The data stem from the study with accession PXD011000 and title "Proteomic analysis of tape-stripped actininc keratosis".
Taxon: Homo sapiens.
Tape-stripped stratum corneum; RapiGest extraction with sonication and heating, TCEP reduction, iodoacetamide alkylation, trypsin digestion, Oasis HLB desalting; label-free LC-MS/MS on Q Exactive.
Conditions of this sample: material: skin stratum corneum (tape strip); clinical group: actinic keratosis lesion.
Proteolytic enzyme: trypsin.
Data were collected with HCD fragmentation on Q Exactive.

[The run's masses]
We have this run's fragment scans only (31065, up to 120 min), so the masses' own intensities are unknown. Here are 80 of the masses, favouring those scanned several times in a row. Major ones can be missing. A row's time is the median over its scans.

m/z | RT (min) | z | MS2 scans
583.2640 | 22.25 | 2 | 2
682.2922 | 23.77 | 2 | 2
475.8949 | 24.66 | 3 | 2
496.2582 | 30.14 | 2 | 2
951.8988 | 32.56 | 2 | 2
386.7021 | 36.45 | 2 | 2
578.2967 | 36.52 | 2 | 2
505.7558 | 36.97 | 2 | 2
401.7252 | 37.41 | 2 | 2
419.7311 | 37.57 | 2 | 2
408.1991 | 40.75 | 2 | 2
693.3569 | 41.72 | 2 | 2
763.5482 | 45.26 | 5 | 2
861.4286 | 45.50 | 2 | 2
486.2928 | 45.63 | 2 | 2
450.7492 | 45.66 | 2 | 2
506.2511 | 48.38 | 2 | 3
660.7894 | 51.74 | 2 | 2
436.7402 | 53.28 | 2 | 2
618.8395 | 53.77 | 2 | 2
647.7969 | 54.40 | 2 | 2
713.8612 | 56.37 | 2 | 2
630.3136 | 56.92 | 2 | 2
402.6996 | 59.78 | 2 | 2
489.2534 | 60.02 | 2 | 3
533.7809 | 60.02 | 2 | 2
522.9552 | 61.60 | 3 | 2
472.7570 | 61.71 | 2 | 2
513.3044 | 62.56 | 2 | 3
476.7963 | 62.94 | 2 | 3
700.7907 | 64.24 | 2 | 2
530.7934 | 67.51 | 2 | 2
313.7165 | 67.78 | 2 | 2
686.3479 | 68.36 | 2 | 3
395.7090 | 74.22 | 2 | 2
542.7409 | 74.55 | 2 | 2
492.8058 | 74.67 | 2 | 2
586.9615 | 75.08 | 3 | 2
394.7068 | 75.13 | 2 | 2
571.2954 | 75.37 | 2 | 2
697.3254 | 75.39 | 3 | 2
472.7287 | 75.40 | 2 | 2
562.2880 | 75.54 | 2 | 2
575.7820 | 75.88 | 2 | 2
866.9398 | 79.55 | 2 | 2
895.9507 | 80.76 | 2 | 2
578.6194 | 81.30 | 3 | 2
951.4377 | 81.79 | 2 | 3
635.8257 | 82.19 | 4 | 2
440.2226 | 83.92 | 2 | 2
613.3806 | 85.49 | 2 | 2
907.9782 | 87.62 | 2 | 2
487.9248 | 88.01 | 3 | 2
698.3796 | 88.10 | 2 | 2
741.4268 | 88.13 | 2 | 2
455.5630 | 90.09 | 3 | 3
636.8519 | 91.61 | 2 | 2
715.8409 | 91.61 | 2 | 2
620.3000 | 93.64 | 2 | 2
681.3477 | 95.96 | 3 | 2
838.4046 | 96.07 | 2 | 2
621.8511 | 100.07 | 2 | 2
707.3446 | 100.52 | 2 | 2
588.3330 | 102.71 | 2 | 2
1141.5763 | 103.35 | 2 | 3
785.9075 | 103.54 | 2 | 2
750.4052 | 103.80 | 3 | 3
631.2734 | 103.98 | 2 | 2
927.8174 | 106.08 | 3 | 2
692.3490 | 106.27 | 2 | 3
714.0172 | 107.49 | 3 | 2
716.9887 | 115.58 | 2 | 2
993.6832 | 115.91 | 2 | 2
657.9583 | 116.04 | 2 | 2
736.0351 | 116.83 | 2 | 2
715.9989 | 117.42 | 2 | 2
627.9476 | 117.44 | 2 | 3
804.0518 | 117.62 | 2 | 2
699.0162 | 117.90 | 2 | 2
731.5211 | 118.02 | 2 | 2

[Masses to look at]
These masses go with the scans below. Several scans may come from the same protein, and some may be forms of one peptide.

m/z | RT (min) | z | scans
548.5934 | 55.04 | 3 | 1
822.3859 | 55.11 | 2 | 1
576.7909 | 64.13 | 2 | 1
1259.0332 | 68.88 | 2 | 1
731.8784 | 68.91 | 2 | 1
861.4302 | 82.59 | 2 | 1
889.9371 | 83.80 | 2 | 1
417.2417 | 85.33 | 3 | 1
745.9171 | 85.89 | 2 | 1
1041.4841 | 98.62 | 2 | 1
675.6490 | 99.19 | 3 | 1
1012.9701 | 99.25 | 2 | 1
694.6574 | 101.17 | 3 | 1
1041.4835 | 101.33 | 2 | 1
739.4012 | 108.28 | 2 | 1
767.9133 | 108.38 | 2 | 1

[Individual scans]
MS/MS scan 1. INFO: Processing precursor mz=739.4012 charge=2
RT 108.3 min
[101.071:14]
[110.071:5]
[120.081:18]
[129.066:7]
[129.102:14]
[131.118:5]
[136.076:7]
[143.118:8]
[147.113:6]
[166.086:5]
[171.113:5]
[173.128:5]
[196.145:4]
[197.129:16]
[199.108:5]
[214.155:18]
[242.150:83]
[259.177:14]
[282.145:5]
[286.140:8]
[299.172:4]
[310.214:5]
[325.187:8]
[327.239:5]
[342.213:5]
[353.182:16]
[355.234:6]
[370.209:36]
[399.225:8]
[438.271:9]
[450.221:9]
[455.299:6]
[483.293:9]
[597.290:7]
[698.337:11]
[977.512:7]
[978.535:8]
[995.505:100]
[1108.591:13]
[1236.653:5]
Sequence: GAIQIPTVTFSSEK
P(correct): 0.99
Could also be: none in contention
Protein: N-fatty-acyl-amino acid synthase/hydrolase PM20D1 (PM20D1, Q6GTS8)
Fragment matches:
147.113	y1
450.221	y4
597.290	y5
698.337	y6
995.505	y9
1108.591	y10
1236.653	y11
129.066	b2
242.150	b3
370.209	b4
483.293	b5
129.102	y1-H2O
353.182	b4-NH3
101.071	a2
214.155	a3
342.213	a4
455.299	a5
171.113	int(PT-CO)
199.108	int(PT)
355.234	int(IQI)
399.225	int(PTVT)
120.081	Imm-F

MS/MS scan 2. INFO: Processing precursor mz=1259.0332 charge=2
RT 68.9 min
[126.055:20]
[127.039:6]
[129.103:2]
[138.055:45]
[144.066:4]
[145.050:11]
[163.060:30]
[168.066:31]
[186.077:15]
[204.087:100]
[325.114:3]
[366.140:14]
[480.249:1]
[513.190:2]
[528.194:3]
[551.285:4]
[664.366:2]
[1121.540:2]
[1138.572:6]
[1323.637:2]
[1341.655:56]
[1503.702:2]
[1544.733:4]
Sequence: SN(+1378.48)TTALAEFGK
P(correct): 0.90
Could also be: none in contention
Protein: N-fatty-acyl-amino acid synthase/hydrolase PM20D1 (PM20D1, Q6GTS8)
Fragment matches:
480.249	y4
551.285	y5
664.366	y6
129.103	y1-H2O
138.055	HexNAc fragment
144.066	HexNAc fragment
168.066	HexNAc-2H2O
186.077	HexNAc-H2O
204.087	HexNAc
366.140	HexHexNAc
528.194	Hex2HexNAc
1138.572	Y0
1341.655	Y1
1544.733	Y2

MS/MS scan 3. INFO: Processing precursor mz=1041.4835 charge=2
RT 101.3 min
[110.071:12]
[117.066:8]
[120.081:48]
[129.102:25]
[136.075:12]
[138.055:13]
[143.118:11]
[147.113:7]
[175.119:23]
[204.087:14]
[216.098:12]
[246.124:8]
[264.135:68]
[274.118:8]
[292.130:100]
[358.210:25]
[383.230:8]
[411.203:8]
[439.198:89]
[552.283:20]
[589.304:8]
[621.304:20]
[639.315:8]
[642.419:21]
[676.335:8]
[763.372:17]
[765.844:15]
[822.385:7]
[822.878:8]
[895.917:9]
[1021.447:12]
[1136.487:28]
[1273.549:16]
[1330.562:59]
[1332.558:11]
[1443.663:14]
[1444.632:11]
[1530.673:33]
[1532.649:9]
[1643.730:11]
Sequence: (+57.02)-SFFISLGHDEESSGTGAQR
P(correct): 0.70
Could also be: anything else, 0.30
Protein: N-fatty-acyl-amino acid synthase/hydrolase PM20D1 (PM20D1, Q6GTS8), if the peptide is right
Fragment matches:
175.119	y1
589.304	y6
676.335	y7
763.372	y8
1021.447	y10
1136.487	y11
1273.549	y12
1330.562	y13
1443.663	y14
1530.673	y15
765.844	y15(2+)
822.385	y16(2+)
895.917	y17(2+)
292.130	b2
439.198	b3
552.283	b4
639.315	b5
274.118	b2-H2O
621.304	b5-H2O
1532.649	b14-H2O
117.066	a1
264.135	a2
411.203	a3
216.098	int(GTG)
110.071	Imm-H
120.081	Imm-F

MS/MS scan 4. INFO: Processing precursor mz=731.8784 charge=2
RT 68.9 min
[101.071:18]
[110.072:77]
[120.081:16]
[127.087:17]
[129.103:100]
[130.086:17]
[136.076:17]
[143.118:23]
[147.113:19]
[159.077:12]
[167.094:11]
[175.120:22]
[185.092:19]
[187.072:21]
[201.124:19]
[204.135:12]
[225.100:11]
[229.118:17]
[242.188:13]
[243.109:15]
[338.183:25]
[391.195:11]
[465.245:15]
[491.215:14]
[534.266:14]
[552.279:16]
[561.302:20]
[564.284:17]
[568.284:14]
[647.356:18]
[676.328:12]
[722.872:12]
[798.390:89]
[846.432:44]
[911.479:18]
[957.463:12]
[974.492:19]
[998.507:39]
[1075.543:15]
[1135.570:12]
Sequence: EVVHSIPHPEYR
P(correct): 0.99
Could also be: none in contention
Protein: Kallikrein-13 (KLK13, Q9UKR3)
Fragment matches:
175.120	y1
338.183	y2
564.284	y4
798.390	y6
911.479	y7
998.507	y8
1135.570	y9
568.284	y9(2+)
229.118	b2
465.245	b4
552.279	b5
534.266	b5-H2O
647.356	b6-H2O
201.124	a2
722.872	precursor-H2O(2+)
225.100	int(HS)
110.072	Imm-H
136.076	Imm-Y

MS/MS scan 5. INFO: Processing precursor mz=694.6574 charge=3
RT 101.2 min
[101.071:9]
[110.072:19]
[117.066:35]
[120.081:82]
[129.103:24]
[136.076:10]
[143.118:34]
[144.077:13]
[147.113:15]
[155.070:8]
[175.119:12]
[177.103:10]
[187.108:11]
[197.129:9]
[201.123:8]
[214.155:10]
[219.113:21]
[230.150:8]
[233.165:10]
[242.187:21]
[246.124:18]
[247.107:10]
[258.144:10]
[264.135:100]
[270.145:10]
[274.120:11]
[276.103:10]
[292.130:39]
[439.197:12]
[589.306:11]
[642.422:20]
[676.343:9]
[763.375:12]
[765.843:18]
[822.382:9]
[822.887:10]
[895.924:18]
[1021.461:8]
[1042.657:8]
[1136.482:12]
Sequence: (+57.02)-SFFISLGHDEESSGTGAQR
P(correct): 0.70
Could also be: anything else, 0.30
Protein: N-fatty-acyl-amino acid synthase/hydrolase PM20D1 (PM20D1, Q6GTS8), if the peptide is right
Fragment matches:
175.119	y1
589.306	y6
676.343	y7
763.375	y8
1021.461	y10
1136.482	y11
765.843	y15(2+)
822.382	y16(2+)
895.924	y17(2+)
292.130	b2
439.197	b3
274.120	b2-H2O
117.066	a1
264.135	a2
201.123	int(IS)
258.144	int(SLG)
101.071	Imm-Q
110.072	Imm-H
120.081	Imm-F
822.887	y16(2+) M+1

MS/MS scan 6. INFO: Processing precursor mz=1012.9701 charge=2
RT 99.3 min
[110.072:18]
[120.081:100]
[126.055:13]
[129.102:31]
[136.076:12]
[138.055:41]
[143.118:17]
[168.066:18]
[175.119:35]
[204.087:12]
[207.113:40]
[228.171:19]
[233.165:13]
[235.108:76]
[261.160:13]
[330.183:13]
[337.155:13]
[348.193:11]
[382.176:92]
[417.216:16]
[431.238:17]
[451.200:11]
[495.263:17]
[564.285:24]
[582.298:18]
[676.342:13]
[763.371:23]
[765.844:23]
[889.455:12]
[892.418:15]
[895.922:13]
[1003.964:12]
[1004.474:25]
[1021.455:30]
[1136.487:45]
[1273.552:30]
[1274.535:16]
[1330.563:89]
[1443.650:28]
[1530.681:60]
Sequence: SFFISLGHDEESSGTGAQR
P(correct): 0.99
Could also be: none in contention
Protein: N-fatty-acyl-amino acid synthase/hydrolase PM20D1 (PM20D1, Q6GTS8)
Fragment matches:
175.119	y1
431.238	y4
676.342	y7
763.371	y8
892.418	y9
1021.455	y10
1136.487	y11
1273.552	y12
1330.563	y13
1443.650	y14
1530.681	y15
765.844	y15(2+)
895.922	y17(2+)
235.108	b2
382.176	b3
495.263	b4
582.298	b5
889.455	b8
564.285	b5-H2O
207.113	a2
1003.964	precursor-H2O(2+)
233.165	int(FI-CO)
261.160	int(FI)
330.183	int(FIS-H2O)
348.193	int(FIS)
110.072	Imm-H
120.081	Imm-F
1004.474	precursor-H2O(2+) M+1

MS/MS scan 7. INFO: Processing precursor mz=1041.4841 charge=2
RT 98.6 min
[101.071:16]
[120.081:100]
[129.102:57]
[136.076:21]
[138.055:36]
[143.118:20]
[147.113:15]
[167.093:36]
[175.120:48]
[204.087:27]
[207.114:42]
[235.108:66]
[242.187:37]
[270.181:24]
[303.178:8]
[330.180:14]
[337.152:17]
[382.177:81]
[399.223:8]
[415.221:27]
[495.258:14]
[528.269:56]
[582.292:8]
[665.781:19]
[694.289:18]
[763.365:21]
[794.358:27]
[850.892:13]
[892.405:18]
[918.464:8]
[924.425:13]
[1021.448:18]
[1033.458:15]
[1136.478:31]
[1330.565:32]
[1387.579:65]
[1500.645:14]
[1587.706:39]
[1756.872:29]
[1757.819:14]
Compared with scan 6, this peptide measures about 57.03 Da heavier. The peaks in common include that scan's b3, b4, b5, y1, y8, y9, y10 and y11. Shifted by that mass, divided by the ion's charge: scan 6's y12 to 1330.565, y13 to 1387.579, y15 to 1587.706, y15(2+) to 794.358, y17(2+) to 924.425.
Sequence: SFFISLGH(+57.02)DEESSGTGAQR
P(correct): 0.90
Could also be: none in contention
Protein: N-fatty-acyl-amino acid synthase/hydrolase PM20D1 (PM20D1, Q6GTS8)
Fragment matches:
175.120	y1
303.178	y2
763.365	y8
892.405	y9
1021.448	y10
1136.478	y11
1330.565	y12
665.781	y12(2+)
1387.579	y13
694.289	y13(2+)
1500.645	y14
1587.706	y15
794.358	y15(2+)
850.892	y16(2+)
924.425	y17(2+)
235.108	b2
382.177	b3
495.258	b4
582.292	b5
207.114	a2
101.071	Imm-Q
120.081	Imm-F

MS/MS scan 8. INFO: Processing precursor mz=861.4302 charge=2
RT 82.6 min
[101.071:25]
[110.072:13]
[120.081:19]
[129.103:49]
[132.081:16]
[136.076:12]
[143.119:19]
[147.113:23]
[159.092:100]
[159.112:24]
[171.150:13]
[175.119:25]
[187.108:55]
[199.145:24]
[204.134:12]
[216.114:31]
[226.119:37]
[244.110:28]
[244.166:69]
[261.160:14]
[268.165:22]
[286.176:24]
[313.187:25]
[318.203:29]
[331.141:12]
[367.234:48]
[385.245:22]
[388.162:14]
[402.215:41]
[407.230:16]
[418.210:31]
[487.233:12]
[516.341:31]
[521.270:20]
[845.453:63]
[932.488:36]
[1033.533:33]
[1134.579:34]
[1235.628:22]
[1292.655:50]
Sequence: VSGWGTTTSPQVNYPK
P(correct): 0.99
Could also be: none in contention
Protein: Kallikrein-13 (KLK13, Q9UKR3)
Fragment matches:
147.113	y1
244.166	y2
407.230	y3
521.270	y4
845.453	y7
932.488	y8
1033.533	y9
1134.579	y10
1235.628	y11
1292.655	y12
187.108	b2
487.233	b5
129.103	y1-H2O
226.119	b3-H2O
159.112	a2
216.114	int(GW-CO)
244.110	int(GW)
331.141	int(SGW)
388.162	int(SGWG)
101.071	Imm-Q
136.076	Imm-Y
159.092	Imm-W

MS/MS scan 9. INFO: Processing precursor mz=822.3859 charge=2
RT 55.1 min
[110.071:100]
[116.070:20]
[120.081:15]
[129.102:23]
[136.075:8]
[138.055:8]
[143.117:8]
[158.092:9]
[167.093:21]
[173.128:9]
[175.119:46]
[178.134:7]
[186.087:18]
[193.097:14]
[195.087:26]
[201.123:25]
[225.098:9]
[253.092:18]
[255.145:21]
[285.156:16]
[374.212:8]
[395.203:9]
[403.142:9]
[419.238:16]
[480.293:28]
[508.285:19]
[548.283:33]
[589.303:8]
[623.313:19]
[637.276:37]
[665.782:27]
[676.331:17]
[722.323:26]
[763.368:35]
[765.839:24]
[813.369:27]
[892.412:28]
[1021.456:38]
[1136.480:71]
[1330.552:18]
Against scan 6, this peptide measures about 381.17 Da lighter. Recurring here: scan 6's y1, y7, y8, y9, y10, y11, y13 and y15(2+). Shifted by that mass: that scan's b5 to 201.123 (b2 here), b8 to 508.285 (b5 here).
Sequence: ISLGHDEESSGTGAQR
P(correct): 0.99
Could also be: none in contention
Protein: N-fatty-acyl-amino acid synthase/hydrolase PM20D1 (PM20D1, Q6GTS8)
Fragment matches:
175.119	y1
374.212	y3
589.303	y6
676.331	y7
763.368	y8
892.412	y9
1021.456	y10
1136.480	y11
637.276	y12(2+)
1330.552	y13
665.782	y13(2+)
722.323	y14(2+)
765.839	y15(2+)
201.123	b2
508.285	b5
623.313	b6
158.092	y1-NH3
173.128	a2
480.293	a5
813.369	precursor-H2O(2+)
167.093	int(GH-CO)
195.087	int(GH)
225.098	int(HD-CO)
253.092	int(HD)
395.203	int(SLGH)
110.071	Imm-H

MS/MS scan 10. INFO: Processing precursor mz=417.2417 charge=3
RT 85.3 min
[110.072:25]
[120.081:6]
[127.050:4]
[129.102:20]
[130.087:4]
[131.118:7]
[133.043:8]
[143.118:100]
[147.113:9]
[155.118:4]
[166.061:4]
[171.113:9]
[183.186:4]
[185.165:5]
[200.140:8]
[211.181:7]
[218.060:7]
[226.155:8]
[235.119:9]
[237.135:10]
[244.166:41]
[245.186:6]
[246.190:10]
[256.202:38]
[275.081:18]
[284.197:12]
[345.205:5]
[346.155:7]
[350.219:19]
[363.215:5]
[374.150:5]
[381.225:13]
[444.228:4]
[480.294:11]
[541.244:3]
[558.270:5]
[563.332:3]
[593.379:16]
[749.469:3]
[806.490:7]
Sequence: (+57.02)-LLC(+57.02)GGVLVHPK
P(correct): 0.90
Could also be: none in contention
Protein: Kallikrein-13 (KLK13, Q9UKR3)
Fragment matches:
147.113	y1
244.166	y2
381.225	y3
480.294	y4
593.379	y5
749.469	y7
806.490	y8
171.113	b1
284.197	b2
444.228	b3
558.270	b5
129.102	y1-H2O
130.087	y1-NH3
226.155	y2-H2O
363.215	y3-H2O
143.118	a1
256.202	a2
218.060	int(C(+57.02)G)
235.119	int(HP)
237.135	int(VH)
275.081	int(C(+57.02)GG)
350.219	int(LVH)
374.150	int(C(+57.02)GGV)
110.072	Imm-H
133.043	Imm-C(cam)

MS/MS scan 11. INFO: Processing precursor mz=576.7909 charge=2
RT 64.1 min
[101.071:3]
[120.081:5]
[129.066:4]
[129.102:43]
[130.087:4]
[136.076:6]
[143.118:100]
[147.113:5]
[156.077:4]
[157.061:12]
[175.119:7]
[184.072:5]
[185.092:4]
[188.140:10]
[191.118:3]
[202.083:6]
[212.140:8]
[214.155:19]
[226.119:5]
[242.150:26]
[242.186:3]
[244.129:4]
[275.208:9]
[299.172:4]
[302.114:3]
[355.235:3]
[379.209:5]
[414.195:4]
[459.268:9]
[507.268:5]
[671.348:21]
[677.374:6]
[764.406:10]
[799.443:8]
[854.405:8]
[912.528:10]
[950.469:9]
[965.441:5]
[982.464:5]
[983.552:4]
Sequence: (+57.02)-IQDWYDKK
P(correct): 0.75
Could also be: anything else, 0.25
Protein: Keratin, type I cytoskeletal 9 (KRT9, P35527) (or a close relative), if the peptide is right
Fragment matches:
147.113	y1
275.208	y2
854.405	y6
982.464	y7
299.172	b2
414.195	b3
129.102	y1-H2O
130.087	y1-NH3
965.441	y7-NH3
143.118	a1
101.071	Imm-Q
136.076	Imm-Y

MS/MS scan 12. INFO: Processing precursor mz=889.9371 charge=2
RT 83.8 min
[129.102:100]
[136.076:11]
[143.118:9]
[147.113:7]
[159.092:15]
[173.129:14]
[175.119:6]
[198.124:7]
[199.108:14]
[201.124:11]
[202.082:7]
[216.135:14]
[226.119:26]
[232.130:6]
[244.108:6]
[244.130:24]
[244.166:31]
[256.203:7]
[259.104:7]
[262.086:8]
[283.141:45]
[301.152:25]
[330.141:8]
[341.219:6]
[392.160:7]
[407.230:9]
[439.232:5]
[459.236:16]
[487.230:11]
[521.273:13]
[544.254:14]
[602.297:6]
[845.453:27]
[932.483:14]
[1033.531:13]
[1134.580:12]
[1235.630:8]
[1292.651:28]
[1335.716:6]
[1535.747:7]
Relative to scan 8, this peptide measures about 57.01 Da heavier. Shared peaks include scan 8's y3, y4, y7, y8, y9, y10, y11 and y12. Moved by the same mass: that scan's b2 to 244.130, b5 to 544.254.
Sequence: (+57.02)-VSGWGTTTSPQVNYPK
P(correct): 0.70
Could also be: anything else, 0.30
Protein: Kallikrein-13 (KLK13, Q9UKR3), if the peptide is right
Fragment matches:
147.113	y1
244.166	y2
407.230	y3
521.273	y4
845.453	y7
932.483	y8
1033.531	y9
1134.580	y10
1235.630	y11
1292.651	y12
1535.747	y14
244.130	b2
301.152	b3
487.230	b4
544.254	b5
226.119	b2-H2O
283.141	b3-H2O
129.102	a1
216.135	a2
459.236	a4
244.108	int(GW)
439.232	int(PQVN)
602.297	int(PQVNY)
136.076	Imm-Y
159.092	Imm-W

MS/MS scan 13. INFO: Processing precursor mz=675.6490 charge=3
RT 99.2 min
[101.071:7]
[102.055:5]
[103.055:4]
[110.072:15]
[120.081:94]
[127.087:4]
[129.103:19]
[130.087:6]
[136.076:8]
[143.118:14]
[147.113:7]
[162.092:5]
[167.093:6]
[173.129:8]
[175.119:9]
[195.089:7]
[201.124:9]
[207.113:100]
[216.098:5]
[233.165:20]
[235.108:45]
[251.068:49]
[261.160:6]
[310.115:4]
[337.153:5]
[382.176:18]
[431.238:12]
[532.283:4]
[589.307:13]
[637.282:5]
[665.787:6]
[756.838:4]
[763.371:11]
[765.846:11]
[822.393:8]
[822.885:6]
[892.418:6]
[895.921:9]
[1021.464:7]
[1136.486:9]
Same neutral mass as scan 6, in a different charge state and at about the same time. Recurring here: that scan's y1, y4, y8, y9, y10, y11, y15(2+) and y17(2+).
Sequence: SFFISLGHDEESSGTGAQR
P(correct): 0.99
Could also be: none in contention
Protein: N-fatty-acyl-amino acid synthase/hydrolase PM20D1 (PM20D1, Q6GTS8)
Fragment matches:
175.119	y1
431.238	y4
532.283	y5
589.307	y6
763.371	y8
892.418	y9
1021.464	y10
1136.486	y11
637.282	y12(2+)
665.787	y13(2+)
765.846	y15(2+)
822.393	y16(2+)
895.921	y17(2+)
235.108	b2
382.176	b3
756.838	y15-H2O(2+)
207.113	a2
167.093	int(GH-CO)
173.129	int(IS-CO)
195.089	int(GH)
201.124	int(IS)
216.098	int(GTG)
233.165	int(FI-CO)
261.160	int(FI)
310.115	int(GHD)
101.071	Imm-Q
102.055	Imm-E
110.072	Imm-H
120.081	Imm-F

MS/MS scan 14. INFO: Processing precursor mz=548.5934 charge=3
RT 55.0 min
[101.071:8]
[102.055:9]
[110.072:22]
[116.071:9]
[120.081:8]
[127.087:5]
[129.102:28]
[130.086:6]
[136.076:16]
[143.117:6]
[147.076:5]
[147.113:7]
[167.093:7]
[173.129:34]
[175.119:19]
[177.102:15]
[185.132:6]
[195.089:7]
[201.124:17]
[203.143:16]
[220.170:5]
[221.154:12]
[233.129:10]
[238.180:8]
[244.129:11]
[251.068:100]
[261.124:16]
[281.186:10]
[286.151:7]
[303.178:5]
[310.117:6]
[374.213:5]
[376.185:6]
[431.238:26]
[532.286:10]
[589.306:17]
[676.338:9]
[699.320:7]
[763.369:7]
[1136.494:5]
Same neutral mass as scan 9, in a different charge state and at about the same time. Shared peaks include that scan's b2, y1, y3, y6, y7, y8 and y11.
Sequence: ISLGHDEESSGTGAQR
P(correct): 0.99
Could also be: none in contention
Protein: N-fatty-acyl-amino acid synthase/hydrolase PM20D1 (PM20D1, Q6GTS8)
Fragment matches:
175.119	y1
303.178	y2
374.213	y3
431.238	y4
532.286	y5
589.306	y6
676.338	y7
763.369	y8
1136.494	y11
201.124	b2
286.151	y2-NH3
173.129	a2
310.117	int(GHD)
101.071	Imm-Q
102.055	Imm-E
110.072	Imm-H

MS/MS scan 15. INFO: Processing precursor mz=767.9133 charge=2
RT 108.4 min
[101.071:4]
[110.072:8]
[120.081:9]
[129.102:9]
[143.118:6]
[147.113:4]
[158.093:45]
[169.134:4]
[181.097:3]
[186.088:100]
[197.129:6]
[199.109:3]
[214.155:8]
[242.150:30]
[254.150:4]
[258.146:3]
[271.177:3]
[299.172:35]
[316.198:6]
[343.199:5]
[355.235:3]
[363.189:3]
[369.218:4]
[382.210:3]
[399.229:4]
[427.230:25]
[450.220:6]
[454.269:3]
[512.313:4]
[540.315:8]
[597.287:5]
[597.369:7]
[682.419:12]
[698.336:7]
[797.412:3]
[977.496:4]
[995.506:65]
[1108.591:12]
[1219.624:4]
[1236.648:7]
Compared with scan 1, the neutral mass is about 57.02 Da heavier. The peaks in common include that scan's y1, y4, y5, y6, y9, y10 and y11. Shifted by that mass: scan 1's b2 to 186.088, b3 to 299.172, b4 to 427.230, b5 to 540.315.
Sequence: (+57.02)-GAIQIPTVTFSSEK
P(correct): 0.75
Could also be: anything else, 0.25
Protein: N-fatty-acyl-amino acid synthase/hydrolase PM20D1 (PM20D1, Q6GTS8), if the peptide is right
Fragment matches:
147.113	y1
363.189	y3
450.220	y4
597.287	y5
698.336	y6
797.412	y7
995.506	y9
1108.591	y10
1236.648	y11
186.088	b2
299.172	b3
427.230	b4
540.315	b5
129.102	y1-H2O
258.146	y2-H2O
977.496	y9-H2O
1219.624	y11-NH3
158.093	a2
271.177	a3
181.097	int(PT-H2O)
199.109	int(PT)
214.155	int(IQ-CO)
242.150	int(IQ)
355.235	int(IQI)
101.071	Imm-Q
120.081	Imm-F

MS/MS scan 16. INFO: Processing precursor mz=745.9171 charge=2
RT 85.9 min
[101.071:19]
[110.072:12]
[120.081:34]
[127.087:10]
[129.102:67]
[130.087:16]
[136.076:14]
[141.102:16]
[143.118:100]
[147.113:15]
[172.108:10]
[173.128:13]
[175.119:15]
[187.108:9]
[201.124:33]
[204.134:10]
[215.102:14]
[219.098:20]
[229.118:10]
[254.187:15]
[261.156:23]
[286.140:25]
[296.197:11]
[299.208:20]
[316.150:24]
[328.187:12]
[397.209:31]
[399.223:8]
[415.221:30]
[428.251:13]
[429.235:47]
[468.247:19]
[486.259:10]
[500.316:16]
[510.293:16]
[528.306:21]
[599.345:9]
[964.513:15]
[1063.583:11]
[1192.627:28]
Sequence: (+57.02)-LKEVLEYNAIGGK
P(correct): 0.75
Could also be: anything else, 0.25
Protein: Farnesyl pyrophosphate synthase (FDPS, P14324), if the peptide is right
Fragment matches:
147.113	y1
204.134	y2
261.156	y3
964.513	y9
1063.583	y10
1192.627	y11
299.208	b2
428.251	b3
129.102	y1-H2O
130.087	y1-NH3
187.108	y2-NH3
510.293	b4-NH3
143.118	a1
136.076	Imm-Y

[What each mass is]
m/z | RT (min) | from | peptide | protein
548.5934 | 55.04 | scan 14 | ISLGHDEESSGTGAQR | PM20D1
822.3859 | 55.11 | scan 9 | ISLGHDEESSGTGAQR | PM20D1
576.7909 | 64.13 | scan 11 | (+57.02)-IQDWYDKK (uncertain) | KRT9 (or a close relative), if the peptide is right
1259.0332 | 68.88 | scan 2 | SN(+1378.48)TTALAEFGK | PM20D1
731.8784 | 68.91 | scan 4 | EVVHSIPHPEYR | KLK13
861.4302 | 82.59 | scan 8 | VSGWGTTTSPQVNYPK | KLK13
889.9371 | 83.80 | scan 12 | (+57.02)-VSGWGTTTSPQVNYPK (uncertain) | KLK13, if the peptide is right
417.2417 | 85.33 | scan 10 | (+57.02)-LLC(+57.02)GGVLVHPK | KLK13
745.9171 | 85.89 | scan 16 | (+57.02)-LKEVLEYNAIGGK (uncertain) | FDPS, if the peptide is right
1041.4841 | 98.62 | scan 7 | SFFISLGH(+57.02)DEESSGTGAQR | PM20D1
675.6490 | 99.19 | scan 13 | SFFISLGHDEESSGTGAQR | PM20D1
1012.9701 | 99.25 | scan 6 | SFFISLGHDEESSGTGAQR | PM20D1
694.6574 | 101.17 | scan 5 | (+57.02)-SFFISLGHDEESSGTGAQR (uncertain) | PM20D1, if the peptide is right
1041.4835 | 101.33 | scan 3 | (+57.02)-SFFISLGHDEESSGTGAQR (uncertain) | PM20D1, if the peptide is right
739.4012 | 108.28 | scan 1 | GAIQIPTVTFSSEK | PM20D1
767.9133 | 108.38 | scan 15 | (+57.02)-GAIQIPTVTFSSEK (uncertain) | PM20D1, if the peptide is right

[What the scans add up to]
- Scans 1, 2, 6, 7, 9, 13 and 14: 4 peptides of N-fatty-acyl-amino acid synthase/hydrolase PM20D1 (PM20D1, Q6GTS8). These scans cover residues 57-81 and 182-200 of its 502 residues. Scans 3, 5 and 15 may belong here too.
- Scans 4, 8 and 10: 3 peptides of Kallikrein-13 (KLK13, Q9UKR3). These scans cover residues 59-69, 102-113 and 159-174 of its 277 residues. Scan 12 may belong here too.